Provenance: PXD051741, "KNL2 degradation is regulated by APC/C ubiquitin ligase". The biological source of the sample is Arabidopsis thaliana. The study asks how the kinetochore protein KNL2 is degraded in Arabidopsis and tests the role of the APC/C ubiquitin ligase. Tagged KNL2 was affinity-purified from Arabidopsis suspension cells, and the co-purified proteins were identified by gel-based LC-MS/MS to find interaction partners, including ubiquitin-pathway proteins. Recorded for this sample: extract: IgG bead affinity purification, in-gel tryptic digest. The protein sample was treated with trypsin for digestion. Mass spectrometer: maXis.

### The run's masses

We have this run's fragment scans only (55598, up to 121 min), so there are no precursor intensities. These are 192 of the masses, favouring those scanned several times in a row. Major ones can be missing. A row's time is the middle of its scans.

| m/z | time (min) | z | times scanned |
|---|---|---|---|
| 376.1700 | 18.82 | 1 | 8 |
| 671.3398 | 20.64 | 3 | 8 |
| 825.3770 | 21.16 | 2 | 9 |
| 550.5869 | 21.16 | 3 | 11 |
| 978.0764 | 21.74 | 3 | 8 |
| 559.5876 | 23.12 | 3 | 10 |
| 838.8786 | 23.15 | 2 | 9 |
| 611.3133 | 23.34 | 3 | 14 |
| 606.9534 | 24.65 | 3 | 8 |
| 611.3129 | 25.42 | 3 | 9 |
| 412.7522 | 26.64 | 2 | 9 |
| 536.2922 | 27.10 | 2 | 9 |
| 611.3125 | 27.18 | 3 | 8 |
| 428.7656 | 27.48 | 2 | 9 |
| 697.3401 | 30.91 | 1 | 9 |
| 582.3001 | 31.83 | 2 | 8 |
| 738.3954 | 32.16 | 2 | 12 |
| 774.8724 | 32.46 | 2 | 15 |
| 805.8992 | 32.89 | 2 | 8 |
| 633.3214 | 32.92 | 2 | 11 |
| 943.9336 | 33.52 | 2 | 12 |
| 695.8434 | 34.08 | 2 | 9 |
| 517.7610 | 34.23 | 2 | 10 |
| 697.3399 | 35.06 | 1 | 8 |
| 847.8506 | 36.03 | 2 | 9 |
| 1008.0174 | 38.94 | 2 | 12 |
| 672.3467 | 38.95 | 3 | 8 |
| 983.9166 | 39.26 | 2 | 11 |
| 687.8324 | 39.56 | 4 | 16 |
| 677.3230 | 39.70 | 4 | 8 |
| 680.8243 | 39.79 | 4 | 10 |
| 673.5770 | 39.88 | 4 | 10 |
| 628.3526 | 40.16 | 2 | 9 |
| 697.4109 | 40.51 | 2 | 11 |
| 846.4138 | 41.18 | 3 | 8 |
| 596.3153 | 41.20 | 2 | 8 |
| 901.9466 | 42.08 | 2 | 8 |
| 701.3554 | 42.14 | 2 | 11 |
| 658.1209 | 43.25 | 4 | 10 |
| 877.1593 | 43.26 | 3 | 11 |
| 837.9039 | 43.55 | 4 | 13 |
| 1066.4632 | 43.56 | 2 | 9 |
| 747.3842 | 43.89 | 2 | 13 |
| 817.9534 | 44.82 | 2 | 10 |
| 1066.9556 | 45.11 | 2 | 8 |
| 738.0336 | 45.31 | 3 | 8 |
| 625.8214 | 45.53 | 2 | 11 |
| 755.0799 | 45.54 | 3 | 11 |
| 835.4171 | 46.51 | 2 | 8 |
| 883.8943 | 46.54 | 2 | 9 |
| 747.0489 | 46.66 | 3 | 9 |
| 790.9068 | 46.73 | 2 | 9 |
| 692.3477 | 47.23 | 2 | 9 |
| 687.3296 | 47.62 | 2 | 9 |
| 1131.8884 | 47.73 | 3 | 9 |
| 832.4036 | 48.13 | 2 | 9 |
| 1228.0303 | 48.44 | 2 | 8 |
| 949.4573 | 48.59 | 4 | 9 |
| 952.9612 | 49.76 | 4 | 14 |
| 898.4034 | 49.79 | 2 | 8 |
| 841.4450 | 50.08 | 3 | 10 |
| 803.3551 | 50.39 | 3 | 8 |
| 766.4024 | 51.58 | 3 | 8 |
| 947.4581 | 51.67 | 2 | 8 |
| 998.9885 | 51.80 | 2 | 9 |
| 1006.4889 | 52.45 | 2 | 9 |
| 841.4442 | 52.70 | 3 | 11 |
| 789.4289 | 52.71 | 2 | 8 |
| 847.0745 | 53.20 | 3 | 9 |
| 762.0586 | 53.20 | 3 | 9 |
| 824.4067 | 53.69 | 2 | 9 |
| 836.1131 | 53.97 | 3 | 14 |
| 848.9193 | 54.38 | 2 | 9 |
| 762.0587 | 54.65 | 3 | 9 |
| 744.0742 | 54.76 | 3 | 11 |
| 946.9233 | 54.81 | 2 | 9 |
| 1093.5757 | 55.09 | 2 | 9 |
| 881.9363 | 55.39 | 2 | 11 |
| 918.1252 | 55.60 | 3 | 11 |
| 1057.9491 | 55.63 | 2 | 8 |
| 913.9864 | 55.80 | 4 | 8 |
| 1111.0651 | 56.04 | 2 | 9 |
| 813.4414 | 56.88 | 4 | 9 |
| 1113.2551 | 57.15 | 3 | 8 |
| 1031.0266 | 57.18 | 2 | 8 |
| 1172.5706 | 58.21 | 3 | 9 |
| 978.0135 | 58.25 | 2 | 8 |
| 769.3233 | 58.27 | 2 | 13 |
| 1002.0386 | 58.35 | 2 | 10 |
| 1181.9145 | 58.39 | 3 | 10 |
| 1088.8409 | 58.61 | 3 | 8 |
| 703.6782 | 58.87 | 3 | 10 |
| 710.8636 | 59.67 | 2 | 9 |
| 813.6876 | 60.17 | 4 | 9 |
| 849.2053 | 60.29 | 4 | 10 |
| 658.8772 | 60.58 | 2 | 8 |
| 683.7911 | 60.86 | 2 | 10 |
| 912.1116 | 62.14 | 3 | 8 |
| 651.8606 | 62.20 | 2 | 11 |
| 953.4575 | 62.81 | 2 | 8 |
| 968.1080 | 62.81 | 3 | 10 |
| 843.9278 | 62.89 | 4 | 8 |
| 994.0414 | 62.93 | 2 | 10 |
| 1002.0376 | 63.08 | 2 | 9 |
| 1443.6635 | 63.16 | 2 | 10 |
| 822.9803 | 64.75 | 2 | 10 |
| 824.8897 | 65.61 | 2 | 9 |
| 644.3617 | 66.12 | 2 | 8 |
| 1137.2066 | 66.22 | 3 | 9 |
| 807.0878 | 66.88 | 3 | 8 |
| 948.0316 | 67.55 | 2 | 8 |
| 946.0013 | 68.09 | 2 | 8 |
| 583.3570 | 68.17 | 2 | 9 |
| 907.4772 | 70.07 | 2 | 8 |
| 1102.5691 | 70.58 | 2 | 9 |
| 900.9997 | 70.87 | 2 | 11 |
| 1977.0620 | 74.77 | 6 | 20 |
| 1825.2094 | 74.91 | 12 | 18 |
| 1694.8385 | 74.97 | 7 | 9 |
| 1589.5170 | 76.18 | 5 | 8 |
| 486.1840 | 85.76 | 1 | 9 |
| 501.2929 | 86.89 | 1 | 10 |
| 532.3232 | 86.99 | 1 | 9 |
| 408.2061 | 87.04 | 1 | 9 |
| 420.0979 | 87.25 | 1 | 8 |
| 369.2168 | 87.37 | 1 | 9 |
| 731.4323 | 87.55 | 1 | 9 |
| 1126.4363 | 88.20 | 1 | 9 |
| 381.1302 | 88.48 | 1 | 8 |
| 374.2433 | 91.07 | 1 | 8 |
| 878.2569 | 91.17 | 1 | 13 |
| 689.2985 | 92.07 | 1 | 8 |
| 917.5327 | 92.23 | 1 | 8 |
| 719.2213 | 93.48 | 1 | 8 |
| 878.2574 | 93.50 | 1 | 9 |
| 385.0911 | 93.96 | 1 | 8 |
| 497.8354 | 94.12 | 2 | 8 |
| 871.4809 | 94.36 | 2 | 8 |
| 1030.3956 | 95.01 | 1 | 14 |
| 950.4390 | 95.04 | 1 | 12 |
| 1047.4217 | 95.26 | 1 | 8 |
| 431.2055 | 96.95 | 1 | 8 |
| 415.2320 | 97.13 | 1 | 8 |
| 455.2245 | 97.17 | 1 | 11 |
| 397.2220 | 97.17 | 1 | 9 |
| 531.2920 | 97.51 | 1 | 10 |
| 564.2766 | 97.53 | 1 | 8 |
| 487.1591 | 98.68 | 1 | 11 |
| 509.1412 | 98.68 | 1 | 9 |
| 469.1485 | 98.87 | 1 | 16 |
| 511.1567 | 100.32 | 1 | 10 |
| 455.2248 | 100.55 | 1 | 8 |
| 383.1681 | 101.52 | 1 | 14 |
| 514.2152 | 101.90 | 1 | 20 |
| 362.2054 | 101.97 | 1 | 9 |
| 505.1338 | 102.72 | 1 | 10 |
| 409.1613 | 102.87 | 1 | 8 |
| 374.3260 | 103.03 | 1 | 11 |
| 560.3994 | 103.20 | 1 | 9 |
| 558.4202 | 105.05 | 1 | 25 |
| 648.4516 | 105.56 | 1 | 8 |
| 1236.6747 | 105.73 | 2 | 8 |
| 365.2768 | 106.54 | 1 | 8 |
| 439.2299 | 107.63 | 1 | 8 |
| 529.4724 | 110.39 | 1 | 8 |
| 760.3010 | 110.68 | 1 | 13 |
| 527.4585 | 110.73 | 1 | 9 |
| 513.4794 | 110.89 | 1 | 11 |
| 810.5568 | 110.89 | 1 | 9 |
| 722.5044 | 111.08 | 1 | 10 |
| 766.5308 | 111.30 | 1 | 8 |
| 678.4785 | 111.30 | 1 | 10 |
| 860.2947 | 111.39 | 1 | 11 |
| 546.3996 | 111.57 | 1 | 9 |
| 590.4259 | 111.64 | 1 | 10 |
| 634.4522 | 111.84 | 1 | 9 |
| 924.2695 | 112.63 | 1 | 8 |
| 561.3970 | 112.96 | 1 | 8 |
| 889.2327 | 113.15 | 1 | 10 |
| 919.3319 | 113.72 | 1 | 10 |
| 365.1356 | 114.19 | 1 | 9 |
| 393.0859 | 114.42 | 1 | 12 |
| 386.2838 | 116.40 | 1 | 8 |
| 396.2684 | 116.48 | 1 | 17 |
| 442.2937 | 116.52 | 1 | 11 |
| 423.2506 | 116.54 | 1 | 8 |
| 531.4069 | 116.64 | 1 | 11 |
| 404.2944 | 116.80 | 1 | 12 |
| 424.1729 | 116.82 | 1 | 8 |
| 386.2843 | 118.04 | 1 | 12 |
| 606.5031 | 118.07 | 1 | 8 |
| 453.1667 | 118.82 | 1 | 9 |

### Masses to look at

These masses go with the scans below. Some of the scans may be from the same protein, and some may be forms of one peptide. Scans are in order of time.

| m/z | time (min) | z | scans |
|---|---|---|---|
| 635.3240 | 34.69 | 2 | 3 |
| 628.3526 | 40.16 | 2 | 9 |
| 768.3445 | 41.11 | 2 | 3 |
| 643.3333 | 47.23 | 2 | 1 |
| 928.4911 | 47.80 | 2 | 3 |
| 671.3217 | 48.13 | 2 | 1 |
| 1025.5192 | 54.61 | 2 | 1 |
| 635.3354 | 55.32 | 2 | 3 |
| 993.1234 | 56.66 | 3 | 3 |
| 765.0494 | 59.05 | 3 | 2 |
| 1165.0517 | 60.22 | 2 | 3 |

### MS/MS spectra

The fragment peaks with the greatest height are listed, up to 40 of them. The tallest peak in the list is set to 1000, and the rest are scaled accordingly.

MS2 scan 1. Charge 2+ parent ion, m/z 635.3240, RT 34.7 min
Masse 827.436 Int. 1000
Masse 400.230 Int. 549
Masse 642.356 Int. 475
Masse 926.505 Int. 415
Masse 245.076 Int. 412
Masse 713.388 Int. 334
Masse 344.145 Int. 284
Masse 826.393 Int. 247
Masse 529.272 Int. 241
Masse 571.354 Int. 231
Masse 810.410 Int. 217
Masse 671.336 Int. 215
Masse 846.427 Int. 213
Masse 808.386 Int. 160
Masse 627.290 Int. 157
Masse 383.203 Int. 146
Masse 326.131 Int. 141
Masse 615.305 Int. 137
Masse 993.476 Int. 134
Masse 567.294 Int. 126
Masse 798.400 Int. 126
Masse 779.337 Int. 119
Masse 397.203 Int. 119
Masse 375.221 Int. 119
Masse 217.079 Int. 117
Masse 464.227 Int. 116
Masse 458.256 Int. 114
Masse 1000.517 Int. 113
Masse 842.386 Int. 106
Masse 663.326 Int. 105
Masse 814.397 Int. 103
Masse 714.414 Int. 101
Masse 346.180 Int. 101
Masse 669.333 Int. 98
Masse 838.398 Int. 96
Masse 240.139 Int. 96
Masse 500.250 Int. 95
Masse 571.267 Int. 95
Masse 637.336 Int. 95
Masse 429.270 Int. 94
First choice: EDVVNALEPQR (confidence 99%)
Ion assignments:
y3	400.23
y4	529.27
y5	642.36
y6	713.39
y7	827.44
y8	926.51
b2	245.08
b3	344.15
y3-NH3	383.20
y7-NH3	810.41
b3-H2O	326.13
a2	217.08

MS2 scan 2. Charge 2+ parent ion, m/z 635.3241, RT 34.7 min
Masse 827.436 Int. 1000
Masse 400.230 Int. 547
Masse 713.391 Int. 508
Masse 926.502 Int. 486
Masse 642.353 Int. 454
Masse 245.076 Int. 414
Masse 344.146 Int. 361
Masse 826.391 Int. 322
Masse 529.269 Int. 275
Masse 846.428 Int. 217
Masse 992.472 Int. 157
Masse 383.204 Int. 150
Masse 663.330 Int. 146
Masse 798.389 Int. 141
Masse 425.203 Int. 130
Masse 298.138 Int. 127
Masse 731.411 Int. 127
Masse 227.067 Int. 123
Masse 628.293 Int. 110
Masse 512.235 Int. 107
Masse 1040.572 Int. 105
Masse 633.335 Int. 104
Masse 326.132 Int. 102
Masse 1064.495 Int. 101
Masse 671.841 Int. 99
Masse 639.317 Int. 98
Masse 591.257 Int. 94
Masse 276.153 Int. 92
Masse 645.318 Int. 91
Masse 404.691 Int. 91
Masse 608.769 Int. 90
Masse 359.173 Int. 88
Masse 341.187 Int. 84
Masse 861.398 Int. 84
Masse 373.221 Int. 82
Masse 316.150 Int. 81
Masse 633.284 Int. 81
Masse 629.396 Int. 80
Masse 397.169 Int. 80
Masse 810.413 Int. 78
Same precursor as scan 1 and at about the same time. The peaks in common include that scan's b2, b3, y3, y4, y5, y6, y7 and y8.
First choice: EDVVNALEPQR (confidence 99%)
Ion assignments:
y3	400.23
y4	529.27
y5	642.35
y6	713.39
y7	827.44
y8	926.50
b2	245.08
b3	344.15
b6	628.29
y3-NH3	383.20
y7-NH3	810.41
b2-H2O	227.07
b3-H2O	326.13
b4-H2O	425.20
a3	316.15

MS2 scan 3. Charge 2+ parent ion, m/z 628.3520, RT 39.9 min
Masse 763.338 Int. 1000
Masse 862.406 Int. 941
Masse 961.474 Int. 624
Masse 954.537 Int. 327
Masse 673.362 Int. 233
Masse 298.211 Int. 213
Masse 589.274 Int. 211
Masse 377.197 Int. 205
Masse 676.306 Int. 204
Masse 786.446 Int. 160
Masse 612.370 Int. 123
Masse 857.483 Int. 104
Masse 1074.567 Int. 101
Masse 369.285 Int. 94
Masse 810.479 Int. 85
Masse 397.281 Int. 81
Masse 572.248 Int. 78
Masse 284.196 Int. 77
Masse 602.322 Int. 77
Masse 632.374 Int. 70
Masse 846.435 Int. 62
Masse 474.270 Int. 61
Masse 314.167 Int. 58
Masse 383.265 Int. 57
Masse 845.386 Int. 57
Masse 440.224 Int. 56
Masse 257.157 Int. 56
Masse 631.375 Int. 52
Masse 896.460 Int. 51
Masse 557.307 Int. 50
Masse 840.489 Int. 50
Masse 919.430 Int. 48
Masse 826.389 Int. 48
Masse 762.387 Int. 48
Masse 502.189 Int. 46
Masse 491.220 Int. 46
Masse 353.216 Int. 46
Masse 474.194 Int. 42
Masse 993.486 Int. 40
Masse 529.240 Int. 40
First choice: STLPALAQVAER (confidence 99%)
Ion assignments:
y4	474.27
y5	602.32
y6	673.36
y7	786.45
y8	857.48
y9	954.54

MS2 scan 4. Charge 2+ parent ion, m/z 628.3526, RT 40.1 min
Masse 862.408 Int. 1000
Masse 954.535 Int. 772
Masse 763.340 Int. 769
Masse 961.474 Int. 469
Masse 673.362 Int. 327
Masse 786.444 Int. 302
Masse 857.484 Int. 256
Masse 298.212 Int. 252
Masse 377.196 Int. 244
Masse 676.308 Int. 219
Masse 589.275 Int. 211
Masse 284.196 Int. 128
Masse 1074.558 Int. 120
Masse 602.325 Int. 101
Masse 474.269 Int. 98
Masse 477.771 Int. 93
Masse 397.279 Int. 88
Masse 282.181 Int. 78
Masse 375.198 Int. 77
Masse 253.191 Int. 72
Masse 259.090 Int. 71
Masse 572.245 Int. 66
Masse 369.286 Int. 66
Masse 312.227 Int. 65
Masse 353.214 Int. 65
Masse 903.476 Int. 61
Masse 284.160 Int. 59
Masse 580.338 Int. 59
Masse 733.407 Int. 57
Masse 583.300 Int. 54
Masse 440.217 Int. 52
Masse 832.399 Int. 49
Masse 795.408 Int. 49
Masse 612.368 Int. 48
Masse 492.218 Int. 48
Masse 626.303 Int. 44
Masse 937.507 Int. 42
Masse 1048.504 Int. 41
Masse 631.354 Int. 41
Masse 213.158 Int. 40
The same precursor as scan 3 and at about the same time. Recurring here: that scan's y4, y5, y6, y7, y8 and y9.
First choice: STLPALAQVAER (confidence 99%)
Ion assignments:
y3	375.20
y4	474.27
y5	602.33
y6	673.36
y7	786.44
y8	857.48
y9	954.54
y9++	477.77
y9-NH3	937.51
b3-H2O	284.16
internal LPA	282.18

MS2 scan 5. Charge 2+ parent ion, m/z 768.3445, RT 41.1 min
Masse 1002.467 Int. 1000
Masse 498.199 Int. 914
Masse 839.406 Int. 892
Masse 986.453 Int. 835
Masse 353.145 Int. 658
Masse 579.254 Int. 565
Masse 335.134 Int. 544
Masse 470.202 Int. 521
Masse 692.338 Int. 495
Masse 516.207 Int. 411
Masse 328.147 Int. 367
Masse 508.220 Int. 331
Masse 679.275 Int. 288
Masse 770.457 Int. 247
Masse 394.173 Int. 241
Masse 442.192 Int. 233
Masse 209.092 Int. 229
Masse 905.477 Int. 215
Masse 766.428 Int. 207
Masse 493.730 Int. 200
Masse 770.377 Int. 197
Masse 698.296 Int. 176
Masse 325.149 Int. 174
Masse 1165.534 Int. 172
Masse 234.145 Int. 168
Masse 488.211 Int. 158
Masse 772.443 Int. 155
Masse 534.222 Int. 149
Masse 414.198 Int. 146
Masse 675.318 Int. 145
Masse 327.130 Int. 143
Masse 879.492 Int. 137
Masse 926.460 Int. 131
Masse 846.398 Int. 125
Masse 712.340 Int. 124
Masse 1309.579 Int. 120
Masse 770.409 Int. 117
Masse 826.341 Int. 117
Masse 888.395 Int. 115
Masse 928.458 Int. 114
First choice: EPGSYYFLANC[Carbamidomethyl]SK (confidence 99%)
Ion assignments:
y2	234.15
y3	394.17
y4	508.22
y5	579.25
y6	692.34
y7	839.41
y8	1002.47
y9	1165.53
y11	1309.58
b5	534.22
y6-NH3	675.32
b2-H2O	209.09
b4-H2O	353.15
b5-H2O	516.21
b6-H2O	679.28
b7-H2O	826.34

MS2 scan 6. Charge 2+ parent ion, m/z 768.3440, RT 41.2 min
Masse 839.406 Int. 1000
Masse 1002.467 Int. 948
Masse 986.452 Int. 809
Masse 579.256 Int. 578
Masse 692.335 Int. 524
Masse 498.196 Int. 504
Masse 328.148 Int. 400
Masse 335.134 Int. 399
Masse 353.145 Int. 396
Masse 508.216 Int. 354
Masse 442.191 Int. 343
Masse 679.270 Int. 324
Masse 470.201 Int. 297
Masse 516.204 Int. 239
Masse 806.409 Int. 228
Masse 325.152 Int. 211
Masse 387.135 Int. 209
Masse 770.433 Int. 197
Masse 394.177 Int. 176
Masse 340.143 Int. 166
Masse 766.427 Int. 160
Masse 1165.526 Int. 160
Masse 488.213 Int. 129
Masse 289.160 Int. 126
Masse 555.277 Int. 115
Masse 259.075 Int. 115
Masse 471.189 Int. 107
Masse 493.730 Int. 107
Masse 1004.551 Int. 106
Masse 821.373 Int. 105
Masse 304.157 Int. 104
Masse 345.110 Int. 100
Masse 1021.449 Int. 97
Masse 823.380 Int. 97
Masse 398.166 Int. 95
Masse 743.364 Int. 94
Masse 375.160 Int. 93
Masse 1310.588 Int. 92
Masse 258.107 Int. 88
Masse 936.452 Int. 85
The same precursor as scan 5 and at about the same time. Shared peaks include scan 5's y3, y4, y5, y6, y7, y8 and y9.
First choice: EPGSYYFLANC[Carbamidomethyl]SK (confidence 99%)
Ion assignments:
y3	394.18
y4	508.22
y5	579.26
y6	692.34
y7	839.41
y8	1002.47
y9	1165.53
b4-H2O	353.15
b5-H2O	516.20
b6-H2O	679.27
internal GSYY	471.19

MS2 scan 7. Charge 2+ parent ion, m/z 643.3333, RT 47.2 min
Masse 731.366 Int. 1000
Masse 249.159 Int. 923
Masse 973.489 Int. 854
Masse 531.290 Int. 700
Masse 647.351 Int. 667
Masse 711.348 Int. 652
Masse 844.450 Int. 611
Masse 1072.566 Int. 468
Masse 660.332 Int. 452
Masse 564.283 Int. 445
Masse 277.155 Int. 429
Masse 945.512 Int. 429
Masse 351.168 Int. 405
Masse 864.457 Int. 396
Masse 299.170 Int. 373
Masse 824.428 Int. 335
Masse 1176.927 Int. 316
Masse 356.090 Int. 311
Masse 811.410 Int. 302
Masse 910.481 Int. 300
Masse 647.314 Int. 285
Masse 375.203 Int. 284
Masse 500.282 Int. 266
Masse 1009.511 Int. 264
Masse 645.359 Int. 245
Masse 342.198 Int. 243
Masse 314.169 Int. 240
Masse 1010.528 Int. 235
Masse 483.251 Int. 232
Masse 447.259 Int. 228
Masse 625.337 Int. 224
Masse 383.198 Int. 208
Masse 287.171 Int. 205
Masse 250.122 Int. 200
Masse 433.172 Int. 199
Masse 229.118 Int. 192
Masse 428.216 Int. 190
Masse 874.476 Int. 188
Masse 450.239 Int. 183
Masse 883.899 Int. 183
First choice: YLANLFNVM[Oxidation]GK (confidence 99%)
Ion assignments:
y3	351.17
y4	450.24
y5	564.28
y6	711.35
y7	824.43
y9	1009.51
b2	277.16
y3-CH4SO	287.17
y5-CH4SO	500.28
y6-CH4SO	647.35
y8-CH4SO	874.48
y9-CH4SO	945.51
a2	249.16
internal LAN	299.17
internal NLF	375.20
Apparently also in the isolation window: VLVELAELQDR (2+), giving y4 531.29, y5 660.33, y6 731.37, y7 844.45, y8 973.49, y9 1072.57

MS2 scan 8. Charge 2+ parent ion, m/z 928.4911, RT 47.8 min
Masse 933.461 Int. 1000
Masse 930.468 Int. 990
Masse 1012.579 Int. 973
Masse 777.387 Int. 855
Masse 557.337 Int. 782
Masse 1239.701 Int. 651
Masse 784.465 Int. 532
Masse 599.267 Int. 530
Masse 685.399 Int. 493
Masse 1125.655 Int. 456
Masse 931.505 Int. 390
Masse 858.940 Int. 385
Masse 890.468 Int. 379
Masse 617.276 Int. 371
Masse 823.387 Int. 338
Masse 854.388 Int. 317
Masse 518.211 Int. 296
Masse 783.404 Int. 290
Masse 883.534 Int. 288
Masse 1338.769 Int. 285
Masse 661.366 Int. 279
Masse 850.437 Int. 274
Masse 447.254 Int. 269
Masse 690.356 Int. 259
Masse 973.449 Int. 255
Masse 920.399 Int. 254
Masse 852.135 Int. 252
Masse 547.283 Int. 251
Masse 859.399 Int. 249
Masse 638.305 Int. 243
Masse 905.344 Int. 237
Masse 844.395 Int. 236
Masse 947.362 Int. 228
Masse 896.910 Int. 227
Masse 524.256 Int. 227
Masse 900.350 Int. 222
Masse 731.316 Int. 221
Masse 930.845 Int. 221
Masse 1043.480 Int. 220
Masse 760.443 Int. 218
First choice: ASETEVNLEVVQPLTAR (confidence 99%)
Ion assignments:
y5	557.34
y6	685.40
y7	784.47
y8	883.53
y9	1012.58
y10	1125.66
y11	1239.70
y12	1338.77
b5	518.21
b6	617.28
b7	731.32
b8	844.40
b9	973.45
y12-NH3++	661.37
b6-H2O	599.27

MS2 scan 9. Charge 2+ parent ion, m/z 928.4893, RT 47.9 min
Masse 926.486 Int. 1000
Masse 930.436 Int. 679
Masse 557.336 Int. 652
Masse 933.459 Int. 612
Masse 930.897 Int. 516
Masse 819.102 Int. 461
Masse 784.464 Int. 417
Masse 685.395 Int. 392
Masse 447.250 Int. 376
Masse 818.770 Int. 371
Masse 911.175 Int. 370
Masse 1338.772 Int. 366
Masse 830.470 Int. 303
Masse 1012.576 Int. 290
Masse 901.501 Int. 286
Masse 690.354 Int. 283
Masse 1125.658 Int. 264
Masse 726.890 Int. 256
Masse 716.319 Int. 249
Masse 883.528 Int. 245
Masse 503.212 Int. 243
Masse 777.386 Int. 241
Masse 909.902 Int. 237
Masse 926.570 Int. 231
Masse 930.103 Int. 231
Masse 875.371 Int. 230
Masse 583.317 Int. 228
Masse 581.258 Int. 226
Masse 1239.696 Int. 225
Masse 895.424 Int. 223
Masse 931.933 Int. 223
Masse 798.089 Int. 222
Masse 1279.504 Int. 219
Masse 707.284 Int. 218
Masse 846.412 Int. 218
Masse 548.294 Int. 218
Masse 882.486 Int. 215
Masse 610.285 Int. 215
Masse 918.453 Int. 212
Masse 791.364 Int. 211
The same precursor as scan 8 and at about the same time. Recurring here: that scan's y5, y6, y7, y8, y9, y10, y11 and y12.
First choice: ASETEVNLEVVQPLTAR (confidence 99%)
Ion assignments:
y5	557.34
y6	685.40
y7	784.46
y8	883.53
y9	1012.58
y10	1125.66
y11	1239.70
y12	1338.77

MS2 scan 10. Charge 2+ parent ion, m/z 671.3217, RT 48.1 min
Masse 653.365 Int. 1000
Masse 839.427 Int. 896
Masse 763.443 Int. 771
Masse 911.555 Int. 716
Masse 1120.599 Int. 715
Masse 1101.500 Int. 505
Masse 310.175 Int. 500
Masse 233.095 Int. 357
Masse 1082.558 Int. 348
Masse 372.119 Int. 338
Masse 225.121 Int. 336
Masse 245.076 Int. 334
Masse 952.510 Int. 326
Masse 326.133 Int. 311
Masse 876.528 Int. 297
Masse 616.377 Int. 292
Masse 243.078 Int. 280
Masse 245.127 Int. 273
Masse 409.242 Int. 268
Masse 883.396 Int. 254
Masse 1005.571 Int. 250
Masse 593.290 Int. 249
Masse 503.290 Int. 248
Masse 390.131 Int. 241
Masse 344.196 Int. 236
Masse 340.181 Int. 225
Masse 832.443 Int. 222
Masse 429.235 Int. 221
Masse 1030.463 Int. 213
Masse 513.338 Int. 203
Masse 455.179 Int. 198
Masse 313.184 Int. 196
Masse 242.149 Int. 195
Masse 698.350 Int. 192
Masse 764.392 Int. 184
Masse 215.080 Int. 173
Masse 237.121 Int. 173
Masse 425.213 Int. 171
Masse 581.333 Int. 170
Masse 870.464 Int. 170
First choice: EMELGEPFVYK (confidence 99%)
Ion assignments:
y2	310.18
y3	409.24
y5	653.37
y7	839.43
y8	952.51
b3	390.13
y6-H2O	764.39
b2-H2O	243.08
b3-H2O	372.12
a2	233.10
internal PFV	344.20

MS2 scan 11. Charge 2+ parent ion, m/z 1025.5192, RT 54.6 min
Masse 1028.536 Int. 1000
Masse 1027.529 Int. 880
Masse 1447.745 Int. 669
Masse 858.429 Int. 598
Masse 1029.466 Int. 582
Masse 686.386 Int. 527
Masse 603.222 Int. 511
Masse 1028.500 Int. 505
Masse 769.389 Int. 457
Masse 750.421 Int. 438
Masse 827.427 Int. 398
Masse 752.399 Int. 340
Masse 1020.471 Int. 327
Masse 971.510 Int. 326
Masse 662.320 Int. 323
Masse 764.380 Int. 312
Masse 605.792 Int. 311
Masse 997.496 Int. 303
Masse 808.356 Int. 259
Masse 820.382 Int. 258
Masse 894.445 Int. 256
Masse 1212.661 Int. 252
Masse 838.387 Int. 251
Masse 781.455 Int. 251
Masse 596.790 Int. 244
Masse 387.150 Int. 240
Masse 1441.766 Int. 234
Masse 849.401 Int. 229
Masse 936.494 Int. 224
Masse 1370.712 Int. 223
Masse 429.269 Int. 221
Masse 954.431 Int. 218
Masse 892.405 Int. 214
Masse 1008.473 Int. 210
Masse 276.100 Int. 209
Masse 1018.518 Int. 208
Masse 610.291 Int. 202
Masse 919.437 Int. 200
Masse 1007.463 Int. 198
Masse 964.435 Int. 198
First choice: TASTTFASAIQIGDPVSIDR (confidence 85%)
Ion assignments:
y6	686.39
y8	858.43
y9	971.51
y11	1212.66
y13	1370.71
y14	1441.77
b9	838.39
b7-H2O	662.32
b9-H2O	820.38

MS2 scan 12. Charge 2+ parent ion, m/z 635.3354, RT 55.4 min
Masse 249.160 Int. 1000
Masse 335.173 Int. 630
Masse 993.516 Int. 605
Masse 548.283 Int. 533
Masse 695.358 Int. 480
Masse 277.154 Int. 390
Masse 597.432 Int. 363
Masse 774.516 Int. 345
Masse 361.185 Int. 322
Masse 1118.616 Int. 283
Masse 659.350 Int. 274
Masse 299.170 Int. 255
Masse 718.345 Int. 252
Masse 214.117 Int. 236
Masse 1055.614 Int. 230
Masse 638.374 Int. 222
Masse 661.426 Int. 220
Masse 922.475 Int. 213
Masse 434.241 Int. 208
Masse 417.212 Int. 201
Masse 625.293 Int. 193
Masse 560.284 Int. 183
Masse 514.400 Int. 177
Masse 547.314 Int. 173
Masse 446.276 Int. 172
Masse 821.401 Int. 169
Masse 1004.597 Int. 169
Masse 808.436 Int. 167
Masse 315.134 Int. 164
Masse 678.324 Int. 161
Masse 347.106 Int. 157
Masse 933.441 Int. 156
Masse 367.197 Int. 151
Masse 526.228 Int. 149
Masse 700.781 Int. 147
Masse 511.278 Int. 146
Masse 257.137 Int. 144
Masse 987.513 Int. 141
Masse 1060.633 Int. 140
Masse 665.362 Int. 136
Against scan 7, this peptide measures about 16.00 Da lighter. Shared peaks include scan 7's b2. Moved by the same mass: scan 7's y3 to 335.17, y4 to 434.24, y5 to 548.28, y6 to 695.36, y7 to 808.44.
First choice: YLANLFNVMGK (confidence 99%)
Ion assignments:
y3	335.17
y4	434.24
y5	548.28
y6	695.36
y7	808.44
y8	922.48
y9	993.52
b2	277.15
y4-NH3	417.21
y6-NH3	678.32
a2	249.16
internal NV	214.12
internal LAN	299.17
internal FNV	361.19

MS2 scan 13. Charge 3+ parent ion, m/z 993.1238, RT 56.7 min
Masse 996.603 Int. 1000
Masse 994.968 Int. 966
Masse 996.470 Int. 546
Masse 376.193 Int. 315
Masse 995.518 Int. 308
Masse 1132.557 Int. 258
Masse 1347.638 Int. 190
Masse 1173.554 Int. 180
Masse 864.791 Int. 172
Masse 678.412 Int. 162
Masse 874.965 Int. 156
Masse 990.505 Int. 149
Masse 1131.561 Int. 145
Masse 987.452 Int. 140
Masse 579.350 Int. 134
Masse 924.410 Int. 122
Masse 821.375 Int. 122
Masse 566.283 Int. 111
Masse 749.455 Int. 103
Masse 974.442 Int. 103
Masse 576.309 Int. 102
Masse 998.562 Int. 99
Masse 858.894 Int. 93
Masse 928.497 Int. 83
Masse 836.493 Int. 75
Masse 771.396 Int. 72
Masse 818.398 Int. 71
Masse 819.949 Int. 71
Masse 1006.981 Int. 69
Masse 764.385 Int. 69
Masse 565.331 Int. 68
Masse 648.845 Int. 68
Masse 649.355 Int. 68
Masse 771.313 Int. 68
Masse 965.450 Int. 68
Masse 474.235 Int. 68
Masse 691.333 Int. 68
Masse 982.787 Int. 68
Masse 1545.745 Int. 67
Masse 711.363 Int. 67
First choice: unassigned

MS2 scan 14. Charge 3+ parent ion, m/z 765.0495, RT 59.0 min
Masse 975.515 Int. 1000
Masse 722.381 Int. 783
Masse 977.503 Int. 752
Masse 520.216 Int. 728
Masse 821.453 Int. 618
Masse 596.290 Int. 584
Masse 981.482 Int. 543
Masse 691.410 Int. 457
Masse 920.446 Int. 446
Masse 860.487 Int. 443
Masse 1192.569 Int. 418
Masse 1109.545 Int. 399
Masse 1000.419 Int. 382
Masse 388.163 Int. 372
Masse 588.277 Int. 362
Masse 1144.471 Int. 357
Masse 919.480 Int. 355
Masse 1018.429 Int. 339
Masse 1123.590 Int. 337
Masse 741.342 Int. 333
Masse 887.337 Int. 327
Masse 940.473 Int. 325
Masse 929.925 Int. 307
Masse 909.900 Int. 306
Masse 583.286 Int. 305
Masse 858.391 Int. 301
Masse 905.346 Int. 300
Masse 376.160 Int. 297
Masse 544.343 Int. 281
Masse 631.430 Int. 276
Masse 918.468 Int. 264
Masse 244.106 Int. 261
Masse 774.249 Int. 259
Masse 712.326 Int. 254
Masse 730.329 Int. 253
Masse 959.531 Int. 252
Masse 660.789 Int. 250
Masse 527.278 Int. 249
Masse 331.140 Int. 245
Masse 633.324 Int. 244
First choice: NHMVFTPLLASTC[Carbamidomethyl]VGTLEFR (confidence 90%)
Ion assignments:
y6	722.38
y7	821.45
y8	981.48
b6	730.33
b8	940.47
b9++	527.28
b6-H2O	712.33

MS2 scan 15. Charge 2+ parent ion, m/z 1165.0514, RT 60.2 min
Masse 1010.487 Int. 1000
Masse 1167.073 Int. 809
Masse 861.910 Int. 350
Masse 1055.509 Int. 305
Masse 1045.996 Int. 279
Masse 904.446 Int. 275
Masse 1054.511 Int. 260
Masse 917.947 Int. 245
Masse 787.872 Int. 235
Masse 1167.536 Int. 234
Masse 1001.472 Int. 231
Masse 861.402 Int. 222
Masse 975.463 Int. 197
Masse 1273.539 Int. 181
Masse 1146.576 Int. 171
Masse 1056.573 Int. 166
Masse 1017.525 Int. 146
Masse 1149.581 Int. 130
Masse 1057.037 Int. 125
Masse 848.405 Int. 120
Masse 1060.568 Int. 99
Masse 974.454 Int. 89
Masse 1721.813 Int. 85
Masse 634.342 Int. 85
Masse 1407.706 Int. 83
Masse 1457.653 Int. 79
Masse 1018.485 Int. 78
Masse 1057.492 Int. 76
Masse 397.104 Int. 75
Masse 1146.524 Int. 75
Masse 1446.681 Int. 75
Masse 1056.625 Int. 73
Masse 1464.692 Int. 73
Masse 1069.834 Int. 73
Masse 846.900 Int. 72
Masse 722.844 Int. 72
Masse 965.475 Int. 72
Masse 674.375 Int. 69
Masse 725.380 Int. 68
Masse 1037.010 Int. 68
First choice: VPSVQDVFAIGDC[Carbamidomethyl]SGYLESTGK (confidence 60%)
Ion assignments:
y6	634.34
y12	1273.54
y14	1457.65
b7	725.38
b10	1056.57

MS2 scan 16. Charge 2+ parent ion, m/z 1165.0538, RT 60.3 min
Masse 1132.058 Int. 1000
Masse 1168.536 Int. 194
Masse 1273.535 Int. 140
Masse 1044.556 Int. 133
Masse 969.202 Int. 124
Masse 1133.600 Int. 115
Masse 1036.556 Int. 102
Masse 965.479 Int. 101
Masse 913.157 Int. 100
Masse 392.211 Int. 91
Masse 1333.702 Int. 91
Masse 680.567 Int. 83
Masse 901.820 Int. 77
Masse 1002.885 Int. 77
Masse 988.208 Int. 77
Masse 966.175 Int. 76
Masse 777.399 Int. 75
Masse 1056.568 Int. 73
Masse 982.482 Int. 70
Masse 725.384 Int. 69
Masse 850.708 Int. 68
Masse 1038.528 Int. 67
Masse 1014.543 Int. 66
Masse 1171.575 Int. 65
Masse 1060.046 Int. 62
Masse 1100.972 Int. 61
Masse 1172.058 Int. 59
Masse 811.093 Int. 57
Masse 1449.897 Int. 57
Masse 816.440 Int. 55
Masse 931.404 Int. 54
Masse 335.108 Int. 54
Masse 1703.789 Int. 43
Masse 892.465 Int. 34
First choice: VPSVQDVFAIGDC[Carbamidomethyl]SGYLESTGK (confidence 60%)
Ion assignments:
y4	392.21
y12	1273.54
y16	1703.79
b7	725.38
b10	1056.57

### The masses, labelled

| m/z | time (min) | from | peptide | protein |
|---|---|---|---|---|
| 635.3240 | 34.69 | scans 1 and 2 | EDVVNALEPQR | NDA1 |
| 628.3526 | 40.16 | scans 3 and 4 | STLPALAQVAER | NDA1 |
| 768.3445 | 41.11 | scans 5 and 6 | EPGSYYFLANC[Carbamidomethyl]SK | NDA1 |
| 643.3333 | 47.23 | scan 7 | YLANLFNVM[Oxidation]GK | NDA1 |
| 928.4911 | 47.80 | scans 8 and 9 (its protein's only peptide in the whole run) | ASETEVNLEVVQPLTAR | FPGS1 (rests on one peptide) |
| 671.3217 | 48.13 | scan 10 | EMELGEPFVYK | NDA1 |
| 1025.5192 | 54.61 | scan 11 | TASTTFASAIQIGDPVSIDR | TS1 |
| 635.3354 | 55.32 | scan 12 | YLANLFNVMGK | NDA1 |
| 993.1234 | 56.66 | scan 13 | unlabelled | - |
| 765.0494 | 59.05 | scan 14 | NHMVFTPLLASTC[Carbamidomethyl]VGTLEFR | NDA1 (or a close relative) |
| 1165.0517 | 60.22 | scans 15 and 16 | VPSVQDVFAIGDC[Carbamidomethyl]SGYLESTGK (uncertain) | NDA1, if the peptide is right |

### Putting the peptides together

- Scans 1, 2, 3, 4, 5, 6, 7, 10, 12 and 14: 6 peptides of Internal alternative NAD(P)H-ubiquinone oxidoreductase A1, mitochondrial (NDA1, Q8GWA1). These scans cover residues 51-61, 106-125, 141-153, 393-404, 408-418 and 429-439 of its 510 residues. 1 of the peptides could also come from a close relative. Scans 15 and 16 may belong here too.